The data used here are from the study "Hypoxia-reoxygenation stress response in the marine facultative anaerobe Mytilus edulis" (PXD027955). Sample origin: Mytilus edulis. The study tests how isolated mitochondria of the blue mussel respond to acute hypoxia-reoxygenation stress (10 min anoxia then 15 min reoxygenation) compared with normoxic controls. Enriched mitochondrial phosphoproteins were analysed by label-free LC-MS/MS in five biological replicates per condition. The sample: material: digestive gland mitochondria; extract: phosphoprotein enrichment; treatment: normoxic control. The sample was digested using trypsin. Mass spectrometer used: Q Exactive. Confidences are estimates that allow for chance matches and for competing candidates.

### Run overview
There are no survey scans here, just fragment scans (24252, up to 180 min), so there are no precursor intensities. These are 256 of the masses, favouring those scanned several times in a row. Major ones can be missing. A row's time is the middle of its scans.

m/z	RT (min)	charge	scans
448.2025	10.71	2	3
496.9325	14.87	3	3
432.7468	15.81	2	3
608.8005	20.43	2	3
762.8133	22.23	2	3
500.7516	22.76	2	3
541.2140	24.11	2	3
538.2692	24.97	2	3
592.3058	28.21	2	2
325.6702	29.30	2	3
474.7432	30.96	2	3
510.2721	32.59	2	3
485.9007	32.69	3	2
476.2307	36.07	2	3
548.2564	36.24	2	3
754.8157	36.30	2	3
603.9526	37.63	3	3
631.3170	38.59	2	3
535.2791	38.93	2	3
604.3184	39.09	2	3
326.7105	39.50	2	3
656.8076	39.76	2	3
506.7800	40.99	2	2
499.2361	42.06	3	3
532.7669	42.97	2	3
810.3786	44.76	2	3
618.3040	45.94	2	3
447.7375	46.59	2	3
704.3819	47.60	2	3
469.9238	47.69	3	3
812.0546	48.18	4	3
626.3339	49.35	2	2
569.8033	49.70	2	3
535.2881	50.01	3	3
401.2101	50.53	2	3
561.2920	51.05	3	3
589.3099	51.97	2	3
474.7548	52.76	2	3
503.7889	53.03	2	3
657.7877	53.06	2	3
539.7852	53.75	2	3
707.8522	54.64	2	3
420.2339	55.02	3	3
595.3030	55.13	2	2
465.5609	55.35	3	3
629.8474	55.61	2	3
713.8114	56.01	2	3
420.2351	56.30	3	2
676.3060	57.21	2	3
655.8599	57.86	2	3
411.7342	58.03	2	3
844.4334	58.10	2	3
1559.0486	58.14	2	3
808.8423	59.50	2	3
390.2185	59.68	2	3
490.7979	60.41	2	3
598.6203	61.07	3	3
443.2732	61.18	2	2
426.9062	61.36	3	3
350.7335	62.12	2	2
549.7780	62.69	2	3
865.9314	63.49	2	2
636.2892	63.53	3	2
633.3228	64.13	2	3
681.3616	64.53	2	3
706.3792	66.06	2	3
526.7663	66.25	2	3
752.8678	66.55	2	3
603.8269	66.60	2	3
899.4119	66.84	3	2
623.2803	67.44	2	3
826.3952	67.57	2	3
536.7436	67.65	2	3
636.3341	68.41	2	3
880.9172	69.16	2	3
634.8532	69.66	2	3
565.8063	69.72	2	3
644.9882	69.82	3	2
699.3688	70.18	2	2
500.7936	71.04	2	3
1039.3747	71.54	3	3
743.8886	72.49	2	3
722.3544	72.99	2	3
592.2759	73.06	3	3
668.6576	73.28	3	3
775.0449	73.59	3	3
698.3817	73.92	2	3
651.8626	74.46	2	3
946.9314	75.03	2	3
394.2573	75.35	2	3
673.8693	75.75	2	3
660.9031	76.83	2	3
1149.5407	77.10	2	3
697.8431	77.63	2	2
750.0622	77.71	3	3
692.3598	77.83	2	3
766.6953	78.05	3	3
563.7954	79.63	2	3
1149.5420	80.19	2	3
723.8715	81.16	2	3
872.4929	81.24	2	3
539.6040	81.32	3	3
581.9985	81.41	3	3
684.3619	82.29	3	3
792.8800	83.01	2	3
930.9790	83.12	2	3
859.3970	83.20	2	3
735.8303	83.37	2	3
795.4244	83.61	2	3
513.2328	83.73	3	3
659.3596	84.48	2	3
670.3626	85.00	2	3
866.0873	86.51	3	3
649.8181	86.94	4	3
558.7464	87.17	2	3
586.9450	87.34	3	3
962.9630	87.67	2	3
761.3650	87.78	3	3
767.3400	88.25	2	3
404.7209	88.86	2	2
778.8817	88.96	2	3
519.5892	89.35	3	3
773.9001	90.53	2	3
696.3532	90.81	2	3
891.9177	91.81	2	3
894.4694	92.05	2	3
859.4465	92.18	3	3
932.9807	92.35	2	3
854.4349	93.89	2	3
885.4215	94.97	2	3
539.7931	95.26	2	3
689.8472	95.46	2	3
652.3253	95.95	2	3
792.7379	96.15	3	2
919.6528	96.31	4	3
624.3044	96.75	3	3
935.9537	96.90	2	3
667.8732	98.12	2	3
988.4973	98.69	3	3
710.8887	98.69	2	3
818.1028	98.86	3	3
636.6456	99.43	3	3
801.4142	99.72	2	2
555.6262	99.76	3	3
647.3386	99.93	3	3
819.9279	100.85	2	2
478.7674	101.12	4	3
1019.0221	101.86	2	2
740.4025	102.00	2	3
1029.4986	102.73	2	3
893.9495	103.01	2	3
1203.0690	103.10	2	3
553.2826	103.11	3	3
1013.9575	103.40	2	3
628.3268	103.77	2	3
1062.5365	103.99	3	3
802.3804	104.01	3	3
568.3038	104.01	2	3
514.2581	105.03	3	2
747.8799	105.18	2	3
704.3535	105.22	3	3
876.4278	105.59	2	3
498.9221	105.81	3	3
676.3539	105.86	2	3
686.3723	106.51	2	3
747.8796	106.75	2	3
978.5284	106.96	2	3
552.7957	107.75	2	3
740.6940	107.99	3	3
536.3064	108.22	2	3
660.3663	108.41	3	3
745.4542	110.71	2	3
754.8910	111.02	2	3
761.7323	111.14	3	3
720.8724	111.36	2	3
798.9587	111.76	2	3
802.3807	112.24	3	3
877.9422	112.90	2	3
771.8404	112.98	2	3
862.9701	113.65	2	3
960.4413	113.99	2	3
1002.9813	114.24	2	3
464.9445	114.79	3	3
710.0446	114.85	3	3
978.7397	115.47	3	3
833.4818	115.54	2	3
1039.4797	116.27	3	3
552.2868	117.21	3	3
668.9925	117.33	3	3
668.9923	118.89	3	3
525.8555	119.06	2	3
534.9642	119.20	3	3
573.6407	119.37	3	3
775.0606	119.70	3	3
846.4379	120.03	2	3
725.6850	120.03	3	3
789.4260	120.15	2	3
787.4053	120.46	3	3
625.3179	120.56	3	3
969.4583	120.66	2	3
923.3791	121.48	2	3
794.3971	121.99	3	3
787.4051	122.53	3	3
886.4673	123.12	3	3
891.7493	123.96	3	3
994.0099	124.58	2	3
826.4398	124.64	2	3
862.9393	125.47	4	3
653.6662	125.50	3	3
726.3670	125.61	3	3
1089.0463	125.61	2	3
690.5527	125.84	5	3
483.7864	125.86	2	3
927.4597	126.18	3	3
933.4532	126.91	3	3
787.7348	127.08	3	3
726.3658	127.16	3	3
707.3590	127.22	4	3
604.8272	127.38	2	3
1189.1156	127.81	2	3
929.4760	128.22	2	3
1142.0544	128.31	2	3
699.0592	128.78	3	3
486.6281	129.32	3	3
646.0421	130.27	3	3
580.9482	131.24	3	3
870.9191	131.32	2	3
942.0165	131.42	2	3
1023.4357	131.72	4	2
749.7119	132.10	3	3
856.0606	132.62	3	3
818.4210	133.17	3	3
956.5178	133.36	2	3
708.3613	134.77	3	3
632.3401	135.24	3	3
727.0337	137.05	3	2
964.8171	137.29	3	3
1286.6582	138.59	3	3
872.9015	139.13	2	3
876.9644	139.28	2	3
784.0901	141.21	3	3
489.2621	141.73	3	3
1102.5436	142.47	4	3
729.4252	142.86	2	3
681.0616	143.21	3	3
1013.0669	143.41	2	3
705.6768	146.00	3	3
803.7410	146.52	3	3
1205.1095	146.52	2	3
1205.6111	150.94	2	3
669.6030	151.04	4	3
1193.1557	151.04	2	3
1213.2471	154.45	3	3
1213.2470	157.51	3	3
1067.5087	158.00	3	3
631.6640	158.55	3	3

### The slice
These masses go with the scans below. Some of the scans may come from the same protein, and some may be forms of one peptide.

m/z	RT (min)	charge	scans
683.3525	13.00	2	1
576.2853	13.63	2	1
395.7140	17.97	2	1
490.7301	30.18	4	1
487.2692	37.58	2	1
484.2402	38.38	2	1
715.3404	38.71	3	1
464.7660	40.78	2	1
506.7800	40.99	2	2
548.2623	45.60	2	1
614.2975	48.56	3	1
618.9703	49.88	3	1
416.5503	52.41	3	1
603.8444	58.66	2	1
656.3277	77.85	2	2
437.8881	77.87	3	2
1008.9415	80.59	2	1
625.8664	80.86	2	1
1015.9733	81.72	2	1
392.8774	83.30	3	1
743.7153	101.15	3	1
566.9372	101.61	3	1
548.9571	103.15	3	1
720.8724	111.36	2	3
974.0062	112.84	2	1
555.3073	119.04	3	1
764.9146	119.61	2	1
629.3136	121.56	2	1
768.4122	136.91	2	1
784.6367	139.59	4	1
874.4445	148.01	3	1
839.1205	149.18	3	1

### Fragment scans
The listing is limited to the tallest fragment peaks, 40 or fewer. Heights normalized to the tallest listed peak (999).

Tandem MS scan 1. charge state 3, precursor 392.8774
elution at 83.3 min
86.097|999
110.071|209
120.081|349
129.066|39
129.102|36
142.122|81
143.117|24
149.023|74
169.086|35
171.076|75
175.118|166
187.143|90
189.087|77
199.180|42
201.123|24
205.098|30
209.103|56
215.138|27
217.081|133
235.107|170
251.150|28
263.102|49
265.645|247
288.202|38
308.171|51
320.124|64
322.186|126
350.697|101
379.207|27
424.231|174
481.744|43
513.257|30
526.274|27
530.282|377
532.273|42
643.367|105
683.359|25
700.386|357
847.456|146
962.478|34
Peptide matches:
1. ITDFGLHAFR (almost certain)
From: Guanylate cyclase (MEDL_48996, A0A8S3TZ56)
Peak annotations: immonium L/I at 86.097, y4 at 530.282, y6 at 700.386, immonium F at 120.081, y4^2 at 265.645, immonium H at 110.071, y7^2 at 424.231, internal-DF-28 at 235.107, y1 at 175.118, y7 at 847.456, internal-TD at 217.081, y2 at 322.186, y5 at 643.367, y6^2 at 350.697, a2 at 187.143, internal-TD-28 at 189.087, internal-DFG at 320.124, internal-HA at 209.103, internal-GLH at 308.171, internal-DF at 263.102, y8^2 at 481.744, y9^2 at 532.273, y8 at 962.478, y4-17 at 513.257, internal-FG at 205.098, internal-LH at 251.150, internal-GLHA at 379.207, b2 at 215.138, y6-17 at 683.359

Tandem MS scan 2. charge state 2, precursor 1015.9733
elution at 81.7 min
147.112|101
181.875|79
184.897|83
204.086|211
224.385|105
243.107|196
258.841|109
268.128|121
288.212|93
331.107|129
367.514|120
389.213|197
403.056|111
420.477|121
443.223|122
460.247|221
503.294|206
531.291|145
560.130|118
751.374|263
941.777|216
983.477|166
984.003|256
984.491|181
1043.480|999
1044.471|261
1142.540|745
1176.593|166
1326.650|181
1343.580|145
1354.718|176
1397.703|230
Peptide matches:
1. TSC[Carbamidomethyl]PSTAALVYEGYAAGNAK (highly likely)
From: Short-chain collagen C4 (MEDL_18867, A0A8S3R8F5)
Peak annotations: y10 at 1043.480, y11 at 1142.540, y8 at 751.374, y14 at 1397.703, y5 at 460.247, y4 at 389.213, internal-AGN at 243.107, y13 at 1326.650, y6 at 531.291, b3-18 at 331.107, y5-17 at 443.223, y1 at 147.112

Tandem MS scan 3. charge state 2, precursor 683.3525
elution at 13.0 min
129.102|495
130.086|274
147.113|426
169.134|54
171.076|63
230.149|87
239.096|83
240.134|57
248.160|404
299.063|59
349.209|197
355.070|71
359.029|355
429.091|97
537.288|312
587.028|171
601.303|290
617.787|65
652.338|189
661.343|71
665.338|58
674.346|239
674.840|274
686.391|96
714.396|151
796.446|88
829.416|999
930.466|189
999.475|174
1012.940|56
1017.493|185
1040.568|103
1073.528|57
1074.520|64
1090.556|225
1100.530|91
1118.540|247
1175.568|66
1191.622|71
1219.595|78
Peptide matches:
1. RQNTTIDTSTTK (almost certain)
From: non-specific serine/threonine protein kinase (MEDL_43254, A0A8S3TAA1)
Peak annotations: b7 at 829.416, y1-18 at 129.102, y1 at 147.113, y2 at 248.160, y5 at 537.288, b5 at 601.303, y1-17 at 130.086, prec-17^2 at 674.840, b10 at 1118.540, prec-18^2 at 674.346, y3 at 349.209, b8 at 930.466, b9 at 1017.493, b9-18 at 999.475, b6 at 714.396, a6 at 686.391, b10-18 at 1100.530, y2-18 at 230.149, b11 at 1219.595

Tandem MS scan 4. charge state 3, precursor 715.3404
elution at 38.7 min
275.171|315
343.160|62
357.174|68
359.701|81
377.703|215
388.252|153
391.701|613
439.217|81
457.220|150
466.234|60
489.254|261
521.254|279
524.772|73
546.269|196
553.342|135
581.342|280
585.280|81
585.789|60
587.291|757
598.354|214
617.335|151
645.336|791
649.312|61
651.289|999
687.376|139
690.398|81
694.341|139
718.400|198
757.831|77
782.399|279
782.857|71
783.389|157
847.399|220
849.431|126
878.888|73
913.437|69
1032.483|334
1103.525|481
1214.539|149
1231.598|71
Peptide matches:
1. M[Oxidation]REIVHMQAGQC[Carbamidomethyl]GNQIGAK (almost certain)
From: Tubulin beta chain (MEDL_13752, A0A8S3QW63)
Peak annotations: b5 at 645.336, b6^2 at 391.701, y11 at 1103.525, y10 at 1032.483, y3 at 275.171, b5-64 at 581.342, b8^2 at 521.254, b6 at 782.399, y8 at 847.399, b6-64 at 718.400, b4 at 546.269, y4 at 388.252, b7^2 at 457.220, y12-17 at 1214.539, y7 at 687.376, b10^2 at 585.280, b13^2 at 757.831, b15^2 at 878.888, y12 at 1231.598, b7 at 913.437, b11^2 at 649.312

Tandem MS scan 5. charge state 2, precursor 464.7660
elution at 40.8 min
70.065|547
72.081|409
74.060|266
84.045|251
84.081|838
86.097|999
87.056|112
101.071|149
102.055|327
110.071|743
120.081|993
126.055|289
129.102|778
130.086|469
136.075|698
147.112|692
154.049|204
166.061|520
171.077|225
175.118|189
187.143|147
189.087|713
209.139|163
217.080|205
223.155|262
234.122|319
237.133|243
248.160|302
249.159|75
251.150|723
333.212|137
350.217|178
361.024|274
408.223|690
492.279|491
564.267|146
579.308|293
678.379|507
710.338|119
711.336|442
Peptide matches:
1. IHVSPFTK (almost certain)
From: Guanylate cyclase (MEDL_48996, A0A8S3TZ56)
Peak annotations: immonium L/I at 86.097, immonium F at 120.081, immonium K-17 at 84.081, y1-18 at 129.102, immonium H at 110.071, b2 at 251.150, y1 at 147.112, y7^2 at 408.223, immonium P at 70.065, y6 at 678.379, y4 at 492.279, y1-17 at 130.086, immonium V at 72.081, y2 at 248.160, y5 at 579.308, immonium T at 74.060, a2 at 223.155, internal-HV at 237.133, b3 at 350.217, internal-HV-28 at 209.139

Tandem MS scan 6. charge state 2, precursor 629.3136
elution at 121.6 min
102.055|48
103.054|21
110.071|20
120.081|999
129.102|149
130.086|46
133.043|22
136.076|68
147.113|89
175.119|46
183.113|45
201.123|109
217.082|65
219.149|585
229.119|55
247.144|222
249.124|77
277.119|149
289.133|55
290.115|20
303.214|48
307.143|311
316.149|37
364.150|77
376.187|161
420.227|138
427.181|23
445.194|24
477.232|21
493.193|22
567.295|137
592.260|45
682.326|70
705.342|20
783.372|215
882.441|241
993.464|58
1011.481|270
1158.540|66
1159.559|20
Peptide matches:
1. VFEVTDFLC[Carbamidomethyl]K (almost certain)
From: EF-hand domain-containing protein (MEDL_53384, A0A8S3UAI9)
Peak annotations: immonium F at 120.081, a2 at 219.149, y2 at 307.143, y8 at 1011.481, y7 at 882.441, b2 at 247.144, y6 at 783.372, b3 at 376.187, y1-18 at 129.102, internal-FE at 277.119, y3 at 420.227, y4 at 567.295, internal-VT at 201.123, y1 at 147.113, internal-FE-28 at 249.124, internal-TDF at 364.150, y5 at 682.326, y9 at 1158.540, internal-TD at 217.082, y8-18 at 993.464, y2-18 at 289.133, internal-EV at 229.119, immonium E at 102.055, y1-17 at 130.086, internal-VT-18 at 183.113, internal-VTD at 316.149, internal-EVTD at 445.194, immonium C(cam) at 133.043, internal-FEVT at 477.232, y2-17 at 290.115

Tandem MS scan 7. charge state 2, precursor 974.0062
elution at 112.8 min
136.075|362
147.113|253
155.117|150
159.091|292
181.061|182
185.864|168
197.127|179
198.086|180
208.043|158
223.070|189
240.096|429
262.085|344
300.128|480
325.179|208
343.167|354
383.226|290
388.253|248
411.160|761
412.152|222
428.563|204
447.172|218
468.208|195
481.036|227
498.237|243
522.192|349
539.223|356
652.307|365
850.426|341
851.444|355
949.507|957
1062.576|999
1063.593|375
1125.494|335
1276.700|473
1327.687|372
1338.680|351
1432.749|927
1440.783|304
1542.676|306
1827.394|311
Peptide matches:
1. EQNGQLDVLVNNAYAAVK with an M+1 precursor (highly likely)
From: DHRS1 (MEDL_67484, A0A8S3VG04)
Peak annotations: y10 at 1062.576, y9 at 949.507, b4-18 at 411.160, internal-QNG at 300.128, y12 at 1276.700, b2-18 at 240.096, b6-18 at 652.307, immonium Y at 136.075, b5-18 at 539.223, y8 at 850.426, y1 at 147.113, y4 at 388.253, b4-17 at 412.152

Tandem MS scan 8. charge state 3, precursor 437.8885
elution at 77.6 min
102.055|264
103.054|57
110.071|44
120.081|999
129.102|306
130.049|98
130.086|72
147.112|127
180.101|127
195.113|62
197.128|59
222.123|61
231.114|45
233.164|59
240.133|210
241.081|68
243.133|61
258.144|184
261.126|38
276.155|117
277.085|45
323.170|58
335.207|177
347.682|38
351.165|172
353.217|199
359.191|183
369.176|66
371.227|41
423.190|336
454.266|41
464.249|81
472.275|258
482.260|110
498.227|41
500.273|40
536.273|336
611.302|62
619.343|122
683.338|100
Peptide matches:
1. EKLEEFLM[Oxidation]EK (almost certain)
From: fatty acid amide hydrolase (MEDL_43801, A0A8S3TKX3)
Peak annotations: immonium F at 120.081, y3 at 423.190, y4 at 536.273, y1-18 at 129.102, a1 at 102.055, a4 at 472.275, b2-18 at 240.133, b3-18 at 353.217, b2 at 258.144, y3-64 at 359.191, y1 at 147.112, y5-64 at 619.343, y2 at 276.155, b4-18 at 482.260, y5 at 683.338, y1-17 at 130.086, b5-18 at 611.302, internal-LE at 243.133, internal-M[Oxidation]E at 277.085, b3 at 371.227, b4 at 500.273, internal-LM[Oxidation] at 261.126

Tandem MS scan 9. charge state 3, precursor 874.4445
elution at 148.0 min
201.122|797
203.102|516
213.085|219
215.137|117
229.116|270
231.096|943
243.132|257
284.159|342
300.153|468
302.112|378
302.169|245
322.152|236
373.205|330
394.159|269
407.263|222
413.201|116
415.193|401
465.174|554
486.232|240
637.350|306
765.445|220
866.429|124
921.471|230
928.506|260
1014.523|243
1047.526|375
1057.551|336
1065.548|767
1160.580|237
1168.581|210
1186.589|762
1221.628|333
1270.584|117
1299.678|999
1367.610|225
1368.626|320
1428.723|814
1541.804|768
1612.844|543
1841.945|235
Peptide matches:
1. SITEYWDLALEIEEYKTEFLK with an M+1 precursor (almost certain)
From: fatty acid amide hydrolase (MEDL_43801, A0A8S3TKX3)
Peak annotations: y10 at 1299.678, internal-TE at 231.096, y11 at 1428.723, b2 at 201.122, y12 at 1541.804, y9 at 1186.589, internal-YWD at 465.174, y13 at 1612.844, internal-TE-28 at 203.102, internal-DLA at 300.153, internal-WDL at 415.193, internal-WD at 302.112, b3-18 at 284.159, y8 at 1057.551, y5 at 637.350, internal-DL at 229.116, internal-TEY at 394.159, y7 at 928.506, internal-LE at 243.132, b3 at 302.169, internal-WDLA at 486.232, y3 at 407.263, y6 at 765.445, internal-TE-18 at 213.085, y9-18 at 1168.581, internal-IT at 215.137, b4-18 at 413.201

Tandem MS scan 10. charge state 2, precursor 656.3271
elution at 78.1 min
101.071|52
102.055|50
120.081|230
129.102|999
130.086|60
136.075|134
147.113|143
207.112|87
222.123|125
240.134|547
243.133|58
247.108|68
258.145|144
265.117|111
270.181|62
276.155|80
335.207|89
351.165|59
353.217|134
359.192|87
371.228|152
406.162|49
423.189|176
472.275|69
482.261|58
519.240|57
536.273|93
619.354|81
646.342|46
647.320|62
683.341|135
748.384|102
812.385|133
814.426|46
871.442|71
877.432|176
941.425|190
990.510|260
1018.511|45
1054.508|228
Same neutral mass as scan 8, in a different charge state and at about the same time. Shared peaks include that scan's b2, b3, y1, y2, y3, y4 and y5.
Peptide matches:
1. EKLEEFLM[Oxidation]EK (almost certain)
From: fatty acid amide hydrolase (MEDL_43801, A0A8S3TKX3)
Peak annotations: y1-18 at 129.102, b2-18 at 240.134, y8-64 at 990.510, immonium F at 120.081, y8 at 1054.508, y7 at 941.425, y3 at 423.189, y7-64 at 877.432, b3 at 371.228, b2 at 258.145, y1 at 147.113, y5 at 683.341, b3-18 at 353.217, y6 at 812.385, y6-64 at 748.384, y4 at 536.273, y3-64 at 359.192, y2 at 276.155, y4-64 at 472.275, prec-18^2 at 647.320, y1-17 at 130.086, b4-18 at 482.261, internal-LE at 243.133, internal-LEEF at 519.240, a1 at 102.055, y3-17 at 406.162

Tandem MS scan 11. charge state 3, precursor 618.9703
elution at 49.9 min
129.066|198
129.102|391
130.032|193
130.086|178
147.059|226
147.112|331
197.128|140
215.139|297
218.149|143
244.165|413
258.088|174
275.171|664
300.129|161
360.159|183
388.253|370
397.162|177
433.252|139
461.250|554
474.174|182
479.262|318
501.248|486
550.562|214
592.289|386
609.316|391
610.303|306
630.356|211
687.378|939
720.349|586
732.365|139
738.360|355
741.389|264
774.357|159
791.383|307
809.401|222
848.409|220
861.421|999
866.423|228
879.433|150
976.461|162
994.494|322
Compared with scan 4, the neutral mass is about 289.11 Da lighter. The peaks in common include scan 4's y3, y4 and y7.
Peptide matches:
1. EIVHMQAGQC[Propionamide]GNQIGAK (highly likely)
From: Tubulin beta chain (MEDL_13752, A0A8S3QW63)
Peak annotations: y8 at 861.421, y7 at 687.378, y3 at 275.171, b6-18 at 720.349, b4-18 at 461.250, y1-18 at 129.102, b5-18 at 592.289, y4 at 388.253, b6 at 738.360, y1 at 147.112, b4 at 479.262, b7-18 at 791.383, b5 at 610.303, a2 at 215.139, b8 at 866.423, b7 at 809.401, b8-18 at 848.409, y6 at 630.356, internal-AG at 129.066, internal-QC[Propionamide]GN at 474.174, y1-17 at 130.086, internal-HMQ at 397.162, b9-18 at 976.461, internal-GNQ at 300.129, y2 at 218.149

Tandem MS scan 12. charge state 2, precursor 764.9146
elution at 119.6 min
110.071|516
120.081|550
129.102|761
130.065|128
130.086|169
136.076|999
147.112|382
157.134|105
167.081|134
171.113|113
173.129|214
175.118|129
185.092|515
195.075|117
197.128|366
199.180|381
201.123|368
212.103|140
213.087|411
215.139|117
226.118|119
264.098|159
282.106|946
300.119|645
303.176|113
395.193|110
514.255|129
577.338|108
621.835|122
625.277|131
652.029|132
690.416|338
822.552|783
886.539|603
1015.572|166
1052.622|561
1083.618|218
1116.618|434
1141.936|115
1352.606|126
Peptide matches:
1. DPSLTEPVIM[Oxidation]GLLK (almost certain)
From: Serine/threonine protein phosphatase 2A regulatory subunit (MEDL_28499, A0A8S3SCH9)
Peak annotations: b3-18 at 282.106, y1-18 at 129.102, b3 at 300.119, y8 at 886.539, a2 at 185.092, y10 at 1116.618, b2 at 213.087, y1 at 147.112, internal-SL at 201.123, internal-PV at 197.128, y6 at 690.416, internal-SL-28 at 173.129, y1-17 at 130.086, y9 at 1015.572, b6-18 at 625.277, b5 at 514.255, internal-LT at 215.139, b2-18 at 195.075, internal-GL at 171.113, b4-18 at 395.193, y5 at 577.338

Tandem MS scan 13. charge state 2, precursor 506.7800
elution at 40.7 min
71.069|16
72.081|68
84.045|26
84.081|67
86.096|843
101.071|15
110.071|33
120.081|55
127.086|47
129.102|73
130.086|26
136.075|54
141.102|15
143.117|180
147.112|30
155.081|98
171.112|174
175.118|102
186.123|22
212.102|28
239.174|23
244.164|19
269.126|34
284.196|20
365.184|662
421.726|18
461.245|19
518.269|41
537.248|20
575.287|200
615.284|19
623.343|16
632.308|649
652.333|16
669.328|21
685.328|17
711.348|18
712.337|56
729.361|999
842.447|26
Peptide matches:
1. GIIPGGGGTQR (almost certain)
From: AUH (MEDL_12430, A0A8S3QPT5)
Peak annotations: y8 at 729.361, immonium L/I at 86.096, y8^2 at 365.184, y7 at 632.308, y6 at 575.287, a2 at 143.117, b2 at 171.112, y1 at 175.118, internal-PG at 155.081, y8-17 at 712.337, internal-PG-28 at 127.086, y5 at 518.269, internal-PGGG at 269.126, internal-PGG at 212.102, immonium Q-17 at 84.045, y9 at 842.447, b3 at 284.196, y4 at 461.245, y7-17 at 615.284, y8-18 at 711.348, y9^2 at 421.726, immonium Q at 101.071

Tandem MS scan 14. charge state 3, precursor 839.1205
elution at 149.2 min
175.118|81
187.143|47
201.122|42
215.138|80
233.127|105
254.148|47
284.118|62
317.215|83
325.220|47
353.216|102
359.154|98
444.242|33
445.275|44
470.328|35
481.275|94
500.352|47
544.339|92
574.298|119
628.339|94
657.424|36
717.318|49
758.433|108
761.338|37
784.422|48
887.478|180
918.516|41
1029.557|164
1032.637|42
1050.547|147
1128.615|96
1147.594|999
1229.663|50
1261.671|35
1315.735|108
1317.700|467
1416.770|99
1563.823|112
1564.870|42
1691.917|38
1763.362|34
Peptide matches:
1. DSVGLPVGVQFVGLPYQ[Deamidated]EELVLR (almost certain)
From: a variant or close relative of fatty acid amide hydrolase (MEDL_43801, A0A8S3TKX3)
Peak annotations: y9 at 1147.594, y11 at 1317.700, y7 at 887.478, y8 at 1050.547, y9^2 at 574.298, y13 at 1563.823, y6 at 758.433, internal-PVGV at 353.216, y12 at 1416.770, b4 at 359.154, internal-PVGVQF at 628.339, internal-PVGVQ at 481.275, y1 at 175.118, b3-18 at 284.118, y4 at 500.352, internal-PVG at 254.148, y14 at 1691.917, y7^2 at 444.242

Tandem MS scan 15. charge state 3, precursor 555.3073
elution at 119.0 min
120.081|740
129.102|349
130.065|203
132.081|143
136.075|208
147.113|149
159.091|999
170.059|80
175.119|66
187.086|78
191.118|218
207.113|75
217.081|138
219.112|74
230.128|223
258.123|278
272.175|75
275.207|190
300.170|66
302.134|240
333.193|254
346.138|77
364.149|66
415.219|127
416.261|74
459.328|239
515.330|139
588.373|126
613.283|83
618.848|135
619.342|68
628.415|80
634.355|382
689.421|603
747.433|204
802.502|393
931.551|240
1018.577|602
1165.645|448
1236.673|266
Peptide matches:
1. AGLWAFSEITEAIKK (almost certain)
From: EF-hand domain-containing protein (MEDL_53384, A0A8S3UAI9)
Peak annotations: immonium W at 159.091, immonium F at 120.081, y6 at 689.421, y9 at 1018.577, y10 at 1165.645, y7 at 802.502, y1-18 at 129.102, internal-WA at 258.123, y11 at 1236.673, internal-TEA at 302.134, y8 at 931.551, y4 at 459.328, internal-WA-28 at 230.128, internal-AF-28 at 191.118, y2 at 275.207, y1 at 147.113, internal-SE at 217.081, y11^2 at 618.848, internal-ITEA at 415.219, y5 at 588.373, internal-FSE-18 at 346.138, internal-LW-28 at 272.175, internal-AF at 219.112, internal-LW at 300.170, internal-FSE at 364.149

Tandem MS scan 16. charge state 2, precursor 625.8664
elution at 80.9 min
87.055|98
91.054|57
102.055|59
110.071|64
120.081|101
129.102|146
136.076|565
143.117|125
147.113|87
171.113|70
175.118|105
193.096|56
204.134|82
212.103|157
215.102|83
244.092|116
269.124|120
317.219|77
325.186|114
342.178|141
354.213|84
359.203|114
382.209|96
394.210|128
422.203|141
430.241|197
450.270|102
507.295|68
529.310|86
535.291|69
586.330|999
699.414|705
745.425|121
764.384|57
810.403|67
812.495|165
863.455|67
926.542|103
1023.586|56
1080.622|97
Peptide matches:
1. GLGPNLIGVAPSR (almost certain)
From: SLC25A33_36 (MEDL_47110, A0A8S3TXB3)
Peak annotations: y6 at 586.330, y7 at 699.414, y4 at 430.241, y8 at 812.495, internal-PN at 212.103, b5-17 at 422.203, y3-17 at 342.178, a2 at 143.117, internal-GPN at 269.124, y3 at 359.203, b4 at 325.186, y1 at 175.118, y9 at 926.542, immonium N at 87.055, y11 at 1080.622, internal-LGPN at 382.209, y5 at 529.310, b2 at 171.113, b6-17 at 535.291, y10 at 1023.586

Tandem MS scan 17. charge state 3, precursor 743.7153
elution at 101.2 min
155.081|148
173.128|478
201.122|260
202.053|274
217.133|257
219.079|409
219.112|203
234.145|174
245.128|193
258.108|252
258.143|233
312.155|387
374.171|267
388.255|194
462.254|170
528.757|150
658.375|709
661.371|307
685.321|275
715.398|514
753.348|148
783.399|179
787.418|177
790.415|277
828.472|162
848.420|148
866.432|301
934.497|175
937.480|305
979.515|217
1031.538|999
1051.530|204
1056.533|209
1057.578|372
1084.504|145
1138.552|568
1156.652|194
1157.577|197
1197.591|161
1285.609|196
Peptide matches:
1. AM[Oxidation]LESQGHTLIPFEPVDISK with an M+1 precursor (highly likely)
From: fatty acid amide hydrolase (MEDL_43801, A0A8S3TKX3)
Peak annotations: y9 at 1031.538, y6 at 658.375, b2 at 219.079, internal-PVD at 312.155, internal-PFEPVD at 685.321, internal-PFE at 374.171, y7 at 787.418, y2 at 234.145, y4 at 462.254, b11 at 1197.591, b2-64 at 155.081, b10 at 1084.504

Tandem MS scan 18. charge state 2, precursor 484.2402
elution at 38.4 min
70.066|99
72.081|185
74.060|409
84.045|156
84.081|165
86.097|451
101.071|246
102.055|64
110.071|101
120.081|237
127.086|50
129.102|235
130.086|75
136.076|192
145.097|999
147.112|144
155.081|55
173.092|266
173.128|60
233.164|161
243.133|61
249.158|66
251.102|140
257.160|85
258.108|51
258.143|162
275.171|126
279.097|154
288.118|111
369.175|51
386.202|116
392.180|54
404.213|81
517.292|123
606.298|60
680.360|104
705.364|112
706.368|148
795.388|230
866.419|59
Peptide matches:
1. TADYLEQK (almost certain)
From: Guanylate cyclase (MEDL_48996, A0A8S3TZ56)
Peak annotations: a2 at 145.097, immonium L/I at 86.097, a1 at 74.060, b2 at 173.092, immonium Q at 101.071, y1-18 at 129.102, y6 at 795.388, immonium Y at 136.076, immonium K-17 at 84.081, y2-17 at 258.143, immonium E-18 at 84.045, internal-DY at 279.097, y1 at 147.112, internal-DY-28 at 251.102, y2 at 275.171, y4 at 517.292, y3-18 at 386.202, b3 at 288.118, y5 at 680.360, y2-18 at 257.160, y3 at 404.213, y1-17 at 130.086, immonium E at 102.055, internal-LE at 243.133, y7 at 866.419, b2-18 at 155.081, internal-DYL at 392.180, internal-EQ at 258.108

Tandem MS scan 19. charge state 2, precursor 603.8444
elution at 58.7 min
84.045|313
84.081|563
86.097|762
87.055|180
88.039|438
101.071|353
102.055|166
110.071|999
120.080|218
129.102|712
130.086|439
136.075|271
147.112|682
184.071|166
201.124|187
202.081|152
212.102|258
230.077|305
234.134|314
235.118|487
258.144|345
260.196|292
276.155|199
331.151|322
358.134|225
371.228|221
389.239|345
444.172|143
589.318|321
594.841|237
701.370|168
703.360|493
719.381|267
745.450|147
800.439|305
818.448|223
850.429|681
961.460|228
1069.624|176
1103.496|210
Peptide matches:
1. QYVRTAVLEK (highly likely)
From: SGNH hydrolase-type esterase domain-containing protein (MEDL_58487, A0A8S3UJF8)
Peak annotations: immonium L/I at 86.097, y1-18 at 129.102, y1 at 147.112, immonium K-17 at 84.081, y1-17 at 130.086, a1 at 101.071, y2-18 at 258.144, y3 at 389.239, immonium E-18 at 84.045, b7-18 at 800.439, immonium Y at 136.075, b6 at 719.381, prec-18^2 at 594.841, b7 at 818.448, y3-18 at 371.228, y2 at 276.155, b6-18 at 701.370, immonium E at 102.055

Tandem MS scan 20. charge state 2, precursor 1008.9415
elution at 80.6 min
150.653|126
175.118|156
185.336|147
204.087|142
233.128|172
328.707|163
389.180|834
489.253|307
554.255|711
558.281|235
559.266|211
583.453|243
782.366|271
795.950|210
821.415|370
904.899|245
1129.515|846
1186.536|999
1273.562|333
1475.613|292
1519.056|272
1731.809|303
Peptide matches:
1. LEPSDDSSGPSYIDYSER (highly likely)
From: SNX27 (MEDL_30530, A0A8S3S6W6)
Peak annotations: y10 at 1186.536, y9 at 1129.515, y4 at 554.255, y11 at 1273.562, y13 at 1475.613, y6 at 782.366, y1 at 175.118

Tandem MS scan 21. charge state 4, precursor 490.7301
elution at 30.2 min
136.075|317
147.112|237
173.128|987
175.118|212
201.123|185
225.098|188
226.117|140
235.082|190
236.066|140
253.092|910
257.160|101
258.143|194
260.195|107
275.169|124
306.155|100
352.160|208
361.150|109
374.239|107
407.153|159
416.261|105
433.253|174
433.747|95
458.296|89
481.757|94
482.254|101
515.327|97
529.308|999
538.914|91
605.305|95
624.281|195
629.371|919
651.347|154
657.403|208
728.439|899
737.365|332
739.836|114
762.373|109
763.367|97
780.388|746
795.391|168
Peptide matches:
1. IPAHM[Oxidation]C[Carbamidomethyl]GC[Carbamidomethyl]C[Carbamidomethyl]SLKPTVGR (about even)
From: fatty acid amide hydrolase (MEDL_43801, A0A8S3TKX3), if the peptide is right
Peak annotations: y5 at 529.308, y1 at 175.118, y6 at 657.403

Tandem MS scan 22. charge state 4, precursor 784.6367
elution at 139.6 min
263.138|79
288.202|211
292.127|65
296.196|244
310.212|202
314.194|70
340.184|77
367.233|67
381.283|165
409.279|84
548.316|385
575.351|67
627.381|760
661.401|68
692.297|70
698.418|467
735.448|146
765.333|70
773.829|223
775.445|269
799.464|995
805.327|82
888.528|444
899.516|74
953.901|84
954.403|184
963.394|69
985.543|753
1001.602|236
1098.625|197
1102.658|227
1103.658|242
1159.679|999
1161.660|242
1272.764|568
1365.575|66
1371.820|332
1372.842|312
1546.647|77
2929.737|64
Peptide matches:
1. SKEEDTDKESYAYYQSLLWTAPELLR (highly likely)
From: Guanylate cyclase (MEDL_48996, A0A8S3TZ56)
Peak annotations: y7 at 799.464, y5 at 627.381, y8 at 985.543, y6 at 698.418, b13^2 at 773.829, y2 at 288.202, y9 at 1098.625, b16-18^2 M+1 at 954.403, b16-18^2 at 953.901, b13 at 1546.647, internal-PEL at 340.184, y5^2 at 314.194, b12^2 at 692.297, b12-18 at 1365.575, internal-YQ at 292.127

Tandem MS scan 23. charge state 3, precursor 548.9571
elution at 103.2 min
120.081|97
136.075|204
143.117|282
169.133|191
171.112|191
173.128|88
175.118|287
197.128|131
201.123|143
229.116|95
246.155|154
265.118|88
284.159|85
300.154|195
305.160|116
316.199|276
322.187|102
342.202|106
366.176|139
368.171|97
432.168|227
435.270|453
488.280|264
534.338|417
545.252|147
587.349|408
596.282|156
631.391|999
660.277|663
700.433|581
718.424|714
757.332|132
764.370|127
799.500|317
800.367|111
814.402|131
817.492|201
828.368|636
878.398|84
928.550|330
Peptide matches:
1. M[Oxidation]FHLDPAVSPVLFR (almost certain)
From: fatty acid amide hydrolase (MEDL_43801, A0A8S3TKX3)
Peak annotations: y5 at 631.391, y6 at 718.424, b5 at 660.277, b7 at 828.368, y3 at 435.270, y4 at 534.338, y1 at 175.118, y5^2 at 316.199, b3 at 432.168, y7 at 817.492, internal-PV-28 at 169.133, b5-64 at 596.282, b4 at 545.252, internal-LD-28 at 201.123, internal-HLD at 366.176, b6 at 757.332, internal-PV at 197.128, b7-64 at 764.370, y2-17 at 305.160, y2 at 322.187, immonium F at 120.081, b3-64 at 368.171, internal-LD at 229.116, internal-VSP at 284.159
Likely also present: GIEVLVLEAR, charge 2, m/z 549.83; its peaks: b2 at 171.112, y2 at 246.155, b3 at 300.154, y4 at 488.280, y5 at 587.349, y6 at 700.433, y7 at 799.500

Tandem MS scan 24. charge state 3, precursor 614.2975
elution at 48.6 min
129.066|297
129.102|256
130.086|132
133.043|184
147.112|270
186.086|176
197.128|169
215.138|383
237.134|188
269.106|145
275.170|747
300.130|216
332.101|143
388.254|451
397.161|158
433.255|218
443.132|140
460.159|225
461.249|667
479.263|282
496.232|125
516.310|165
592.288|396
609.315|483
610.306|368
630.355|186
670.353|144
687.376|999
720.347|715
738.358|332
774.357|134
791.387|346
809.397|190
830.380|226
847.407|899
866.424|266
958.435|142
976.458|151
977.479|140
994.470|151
Compared with scan 11, the neutral mass is about 14.02 Da lighter. Shared peaks include scan 11's b6, b7, b8, y1, y3, y4, y6 and y7. Moved by the same mass: scan 11's y8 to 847.407.
Peptide matches:
1. EIVHMQAGQC[Carbamidomethyl]GNQIGAK (almost certain)
From: Tubulin beta chain (MEDL_13752, A0A8S3QW63)
Peak annotations: y7 at 687.376, y8 at 847.407, y3 at 275.170, b6-18 at 720.347, b4-18 at 461.249, y4 at 388.254, b5-18 at 592.288, a2 at 215.138, b5 at 610.306, b7-18 at 791.387, b6 at 738.358, internal-AG at 129.066, b4 at 479.263, y1 at 147.112, b8 at 866.424, y1-18 at 129.102, y8-17 at 830.380, internal-QC[Carbamidomethyl]GN at 460.159, internal-GNQ at 300.130, b7 at 809.397, internal-VH at 237.134, y6 at 630.355, immonium C(cam) at 133.043, internal-GQ at 186.086, y5 at 516.310, b9-18 at 976.458, b9 at 994.470, internal-HM at 269.106, y7-17 at 670.353, internal-C[Carbamidomethyl]GN at 332.101, y9-17 at 958.435, y1-17 at 130.086, internal-VHMQ at 496.232

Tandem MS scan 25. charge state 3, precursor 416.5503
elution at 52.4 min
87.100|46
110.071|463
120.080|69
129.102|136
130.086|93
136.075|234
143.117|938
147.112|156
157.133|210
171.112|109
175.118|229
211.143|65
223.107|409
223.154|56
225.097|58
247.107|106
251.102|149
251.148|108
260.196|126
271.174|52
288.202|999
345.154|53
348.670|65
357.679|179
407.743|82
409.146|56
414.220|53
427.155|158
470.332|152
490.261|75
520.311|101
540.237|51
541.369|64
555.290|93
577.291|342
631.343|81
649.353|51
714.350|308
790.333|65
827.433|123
Peptide matches:
1. GLSYLHSSDIR (almost certain)
From: Guanylate cyclase (MEDL_48996, A0A8S3TZ56)
Peak annotations: y2 at 288.202, a2 at 143.117, immonium H at 110.071, internal-SY-28 at 223.107, y5 at 577.291, y6 at 714.350, immonium Y at 136.075, y1 at 175.118, y6^2 at 357.679, internal-HSSD at 427.155, internal-SY at 251.102, y7 at 827.433, b2 at 171.112, internal-LH at 251.148, y4 at 490.261, y6-18^2 at 348.670, internal-HS at 225.097, internal-LH-28 at 223.154, y7^2 at 414.220, y2-17 at 271.174

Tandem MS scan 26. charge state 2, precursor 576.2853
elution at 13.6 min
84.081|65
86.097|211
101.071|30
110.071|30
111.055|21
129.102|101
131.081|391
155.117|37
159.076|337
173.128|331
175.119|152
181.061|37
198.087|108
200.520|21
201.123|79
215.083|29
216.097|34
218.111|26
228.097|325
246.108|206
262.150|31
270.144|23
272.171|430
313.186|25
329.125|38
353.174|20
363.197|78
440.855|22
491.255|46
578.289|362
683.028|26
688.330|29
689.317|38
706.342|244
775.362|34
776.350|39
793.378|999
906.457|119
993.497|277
Peptide matches:
1. SASLSQSQTSR (almost certain)
From: non-specific serine/threonine protein kinase (MEDL_43254, A0A8S3TAA1)
Peak annotations: y7 at 793.378, a2 at 131.081, y5 at 578.289, b2 at 159.076, internal-SL-28 at 173.128, b3-18 at 228.097, y9 at 993.497, y6 at 706.342, immonium L/I at 86.097, b3 at 246.108, y1 at 175.119, y8 at 906.457, internal-SQ-18 at 198.087, internal-SL at 201.123, y3 at 363.197, y4 at 491.255, y7-17 at 776.350, y6-17 at 689.317, y7-18 at 775.362, internal-SQ at 216.097, y2 at 262.150, immonium Q at 101.071, y6-18 at 688.330, a3 at 218.111

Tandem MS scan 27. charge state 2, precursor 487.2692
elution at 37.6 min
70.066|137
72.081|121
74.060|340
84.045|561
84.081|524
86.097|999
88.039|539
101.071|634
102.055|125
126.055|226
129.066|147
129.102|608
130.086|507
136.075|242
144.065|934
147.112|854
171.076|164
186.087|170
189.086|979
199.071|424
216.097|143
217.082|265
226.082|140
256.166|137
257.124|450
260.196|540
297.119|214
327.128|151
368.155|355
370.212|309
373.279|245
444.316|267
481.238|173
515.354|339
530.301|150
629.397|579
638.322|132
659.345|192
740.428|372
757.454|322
Peptide matches:
1. DTQNAALIK (almost certain)
From: Short-chain collagen C4 (MEDL_18867, A0A8S3R8F5)
Peak annotations: immonium L/I at 86.097, a2 at 189.086, y1 at 147.112, immonium Q at 101.071, y1-18 at 129.102, y6 at 629.397, immonium Q-17 at 84.045, y2 at 260.196, a1 at 88.039, immonium K-17 at 84.081, y1-17 at 130.086, internal-NAA at 257.124, b2-18 at 199.071, y7-17 at 740.428, immonium T at 74.060, y5 at 515.354, y7 at 757.454, y4 at 444.316, b2 at 217.082, y3 at 373.279, internal-NA at 186.087, b3-18 at 327.128, internal-AAL at 256.166

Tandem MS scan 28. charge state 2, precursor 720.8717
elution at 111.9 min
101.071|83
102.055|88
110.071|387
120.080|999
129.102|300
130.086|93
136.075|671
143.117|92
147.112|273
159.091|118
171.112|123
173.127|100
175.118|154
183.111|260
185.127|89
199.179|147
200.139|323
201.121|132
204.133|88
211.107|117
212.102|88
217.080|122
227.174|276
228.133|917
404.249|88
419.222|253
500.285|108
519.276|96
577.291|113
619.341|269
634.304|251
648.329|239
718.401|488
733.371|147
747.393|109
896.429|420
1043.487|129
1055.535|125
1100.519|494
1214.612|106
Peptide matches:
1. LNIGFYVDDGSLK (almost certain)
From: fatty acid amide hydrolase (MEDL_43801, A0A8S3TKX3)
Peak annotations: immonium F at 120.080, b2 at 228.133, immonium Y at 136.075, y10 at 1100.519, y8 at 896.429, a2 at 200.139, y1-18 at 129.102, y1 at 147.112, internal-SL-18 at 183.111, y6 at 634.304, y7 at 733.371, internal-SL at 201.121, y9 at 1043.487, internal-IG at 171.112, b2-17 at 211.107, internal-SL-28 at 173.127, y5 at 519.276, y1-17 at 130.086, internal-IG-28 at 143.117, y4 at 404.249

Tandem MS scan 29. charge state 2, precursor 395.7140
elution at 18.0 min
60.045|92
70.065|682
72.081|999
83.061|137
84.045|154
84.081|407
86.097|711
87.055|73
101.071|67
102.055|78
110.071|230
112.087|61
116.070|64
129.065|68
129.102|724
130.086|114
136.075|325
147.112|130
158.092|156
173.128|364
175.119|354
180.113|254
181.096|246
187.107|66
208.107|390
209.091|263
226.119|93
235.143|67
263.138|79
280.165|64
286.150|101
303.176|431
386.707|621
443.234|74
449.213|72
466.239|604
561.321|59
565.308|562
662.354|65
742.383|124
Peptide matches:
1. QPVYGAR (almost certain)
From: EF-hand domain-containing protein (MEDL_53384, A0A8S3UAI9)
Peak annotations: immonium V at 72.081, immonium P at 70.065, prec-18^2 at 386.707, y4 at 466.239, y5 at 565.308, y3 at 303.176, b2-18 at 208.107, y1 at 175.119, immonium Y at 136.075, b2-17 at 209.091, y1-17 at 158.092, immonium Q-17 at 84.045, y3-17 at 286.150, b2 at 226.119, internal-VY at 263.138, y4-17 at 449.213, internal-GA at 129.065, internal-VY-28 at 235.143, a1 at 101.071, y6 at 662.354, immonium R-17 at 112.087

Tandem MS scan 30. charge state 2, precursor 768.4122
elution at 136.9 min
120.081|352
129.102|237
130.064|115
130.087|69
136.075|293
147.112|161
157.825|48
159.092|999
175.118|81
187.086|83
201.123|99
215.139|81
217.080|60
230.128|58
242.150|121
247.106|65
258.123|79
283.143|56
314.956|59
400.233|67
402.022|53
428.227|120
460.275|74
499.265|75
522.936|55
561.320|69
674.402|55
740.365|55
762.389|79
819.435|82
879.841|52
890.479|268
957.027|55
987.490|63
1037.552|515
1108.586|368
Against scan 15, the neutral mass is about 128.09 Da lighter. Shared peaks include scan 15's y1. Shifted by that mass: scan 15's y5 to 460.275 (y4 here), y6 to 561.320 (y5 here), y7 to 674.402 (y6 here), y9 to 890.479 (y8 here), y10 to 1037.552 (y9 here).
Peptide matches:
1. AGLWAFSEITEAIK (almost certain)
From: EF-hand domain-containing protein (MEDL_53384, A0A8S3UAI9)
Peak annotations: immonium W at 159.092, y9 at 1037.552, y10 at 1108.586, immonium F at 120.081, y8 at 890.479, y1-18 at 129.102, y1 at 147.112, b3 at 242.150, b4 at 428.227, internal-IT at 215.139, internal-WA at 258.123, b5 at 499.265, y4 at 460.275, y1-17 at 130.087, y5 at 561.320, a4 at 400.233, internal-SE at 217.080, internal-WA-28 at 230.128, y6 at 674.402

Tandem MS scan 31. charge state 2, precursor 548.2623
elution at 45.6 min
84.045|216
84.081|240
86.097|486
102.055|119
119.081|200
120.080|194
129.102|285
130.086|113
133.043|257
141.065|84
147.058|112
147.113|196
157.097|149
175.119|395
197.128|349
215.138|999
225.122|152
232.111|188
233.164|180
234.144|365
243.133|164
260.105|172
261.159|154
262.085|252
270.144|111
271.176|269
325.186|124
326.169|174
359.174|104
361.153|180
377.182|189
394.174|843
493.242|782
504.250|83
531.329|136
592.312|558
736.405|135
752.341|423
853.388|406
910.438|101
Peptide matches:
1. ELTC[Carbamidomethyl]VVC[Carbamidomethyl]SK (almost certain)
From: Short-chain collagen C4 (MEDL_18867, A0A8S3R8F5)
Peak annotations: a2 at 215.138, y3 at 394.174, y4 at 493.242, y5 at 592.312, immonium L/I at 86.097, y6 at 752.341, y7 at 853.388, y2 at 234.144, y1-18 at 129.102, immonium C(cam) at 133.043, internal-TC[Carbamidomethyl] at 262.085, immonium K-17 at 84.081, immonium E-18 at 84.045, y1 at 147.113, internal-C[Carbamidomethyl]V-28 at 232.111, internal-TC[Carbamidomethyl]V at 361.153, b3-18 at 326.169, internal-C[Carbamidomethyl]V at 260.105, b2 at 243.133, b2-18 at 225.122, a1 at 102.055, y1-17 at 130.086, internal-C[Carbamidomethyl]VV at 359.174

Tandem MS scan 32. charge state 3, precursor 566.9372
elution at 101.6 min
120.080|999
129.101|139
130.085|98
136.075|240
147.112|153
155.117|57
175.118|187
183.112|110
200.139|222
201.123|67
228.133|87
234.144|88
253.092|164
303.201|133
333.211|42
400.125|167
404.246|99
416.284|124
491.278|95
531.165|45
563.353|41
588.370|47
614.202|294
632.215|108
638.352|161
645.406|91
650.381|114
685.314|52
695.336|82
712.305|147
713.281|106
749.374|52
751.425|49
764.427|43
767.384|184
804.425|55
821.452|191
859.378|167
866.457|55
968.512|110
Peptide matches:
1. DHM[Oxidation]MTVFGNSFLGVK (highly likely)
From: fatty acid amide hydrolase (MEDL_43801, A0A8S3TKX3)
Peak annotations: immonium F at 120.080, b5-18 at 614.202, y8 at 821.452, b3 at 400.125, b2 at 253.092, y1 at 147.112, y1-18 at 129.101, y3 at 303.201, y4 at 416.284, y6 at 650.381, internal-TV-18 at 183.112, y9 at 968.512, b5 at 632.215, y1-17 at 130.085, internal-TV at 201.123, y8-17 at 804.425, b4 at 531.165, y7 at 764.427, y5 at 563.353

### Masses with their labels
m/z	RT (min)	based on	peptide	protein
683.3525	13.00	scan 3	RQNTTIDTSTTK	non-specific serine/threonine protein kinase (A0A8S3TAA1)
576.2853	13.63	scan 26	SASLSQSQTSR	non-specific serine/threonine protein kinase (A0A8S3TAA1)
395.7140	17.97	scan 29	QPVYGAR	EF-hand domain-containing protein (A0A8S3UAI9)
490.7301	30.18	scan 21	IPAHM[Oxidation]C[Carbamidomethyl]GC[Carbamidomethyl]C[Carbamidomethyl]SLKPTVGR (uncertain)	fatty acid amide hydrolase (A0A8S3TKX3), if the peptide is right
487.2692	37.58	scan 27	DTQNAALIK	Short-chain collagen C4 (A0A8S3R8F5)
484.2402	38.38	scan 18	TADYLEQK	Guanylate cyclase (A0A8S3TZ56)
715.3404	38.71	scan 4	M[Oxidation]REIVHMQAGQC[Carbamidomethyl]GNQIGAK	Tubulin beta chain (A0A8S3QW63)
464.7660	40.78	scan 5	IHVSPFTK	Guanylate cyclase (A0A8S3TZ56)
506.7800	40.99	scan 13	GIIPGGGGTQR	AUH (A0A8S3QPT5)
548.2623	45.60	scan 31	ELTC[Carbamidomethyl]VVC[Carbamidomethyl]SK	Short-chain collagen C4 (A0A8S3R8F5)
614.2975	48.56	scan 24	EIVHMQAGQC[Carbamidomethyl]GNQIGAK	Tubulin beta chain (A0A8S3QW63)
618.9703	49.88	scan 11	EIVHMQAGQC[Propionamide]GNQIGAK	Tubulin beta chain (A0A8S3QW63)
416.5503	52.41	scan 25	GLSYLHSSDIR	Guanylate cyclase (A0A8S3TZ56)
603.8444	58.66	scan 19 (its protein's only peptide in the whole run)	QYVRTAVLEK	SGNH hydrolase-type esterase domain-containing protein (A0A8S3UJF8) (rests on one peptide)
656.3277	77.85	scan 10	EKLEEFLM[Oxidation]EK	fatty acid amide hydrolase (A0A8S3TKX3)
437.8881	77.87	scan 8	EKLEEFLM[Oxidation]EK	fatty acid amide hydrolase (A0A8S3TKX3)
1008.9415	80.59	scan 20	LEPSDDSSGPSYIDYSER	SNX27 (A0A8S3S6W6)
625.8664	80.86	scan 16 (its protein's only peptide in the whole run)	GLGPNLIGVAPSR	SLC25A33_36 (A0A8S3TXB3) (rests on one peptide)
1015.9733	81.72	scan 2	TSC[Carbamidomethyl]PSTAALVYEGYAAGNAK	Short-chain collagen C4 (A0A8S3R8F5)
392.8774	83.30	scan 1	ITDFGLHAFR	Guanylate cyclase (A0A8S3TZ56)
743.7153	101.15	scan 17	AM[Oxidation]LESQGHTLIPFEPVDISK with an M+1 precursor	fatty acid amide hydrolase (A0A8S3TKX3)
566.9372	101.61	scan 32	DHM[Oxidation]MTVFGNSFLGVK	fatty acid amide hydrolase (A0A8S3TKX3)
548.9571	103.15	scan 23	M[Oxidation]FHLDPAVSPVLFR	fatty acid amide hydrolase (A0A8S3TKX3)
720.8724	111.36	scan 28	LNIGFYVDDGSLK	fatty acid amide hydrolase (A0A8S3TKX3)
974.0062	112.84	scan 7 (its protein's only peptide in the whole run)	EQNGQLDVLVNNAYAAVK with an M+1 precursor	DHRS1 (A0A8S3VG04) (rests on one peptide)
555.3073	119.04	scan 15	AGLWAFSEITEAIKK	EF-hand domain-containing protein (A0A8S3UAI9)
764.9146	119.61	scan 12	DPSLTEPVIM[Oxidation]GLLK	Serine/threonine protein phosphatase 2A regulatory subunit (A0A8S3SCH9)
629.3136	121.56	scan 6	VFEVTDFLC[Carbamidomethyl]K	EF-hand domain-containing protein (A0A8S3UAI9)
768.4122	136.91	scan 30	AGLWAFSEITEAIK	EF-hand domain-containing protein (A0A8S3UAI9)
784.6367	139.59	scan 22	SKEEDTDKESYAYYQSLLWTAPELLR	Guanylate cyclase (A0A8S3TZ56)
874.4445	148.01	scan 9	SITEYWDLALEIEEYKTEFLK with an M+1 precursor	fatty acid amide hydrolase (A0A8S3TKX3)
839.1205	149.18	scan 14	DSVGLPVGVQFVGLPYQ[Deamidated]EELVLR	a variant or close relative of fatty acid amide hydrolase (A0A8S3TKX3)

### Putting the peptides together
- Scans 1, 5, 18, 22 and 25: 5 peptides of Guanylate cyclase (MEDL_48996, A0A8S3TZ56). These scans cover residues 641-651, 671-706, 835-842 and 1014-1021 of its 1066 residues.
- Scans 2, 27 and 31: 3 peptides of Short-chain collagen C4 (MEDL_18867, A0A8S3R8F5). These scans cover residues 50-58, 151-170 and 314-322 of its 322 residues.
- Scans 3 and 26: 2 peptides of non-specific serine/threonine protein kinase (MEDL_43254, A0A8S3TAA1). These scans cover residues 485-496 and 624-634 of its 852 residues.
- Scans 4, 11 and 24: 2 peptides of Tubulin beta chain (MEDL_13752, A0A8S3QW63). These scans cover residues 1-19 of its 446 residues.
- Scans 6, 15, 29 and 30: 4 peptides of EF-hand domain-containing protein (MEDL_53384, A0A8S3UAI9). These scans cover residues 101-115, 198-207 and 333-339 of its 558 residues.
- Scans 8, 9, 10, 14, 17, 23, 28 and 32: 7 peptides of fatty acid amide hydrolase (MEDL_43801, A0A8S3TKX3) or of its close relatives. Scan 21 may belong here too.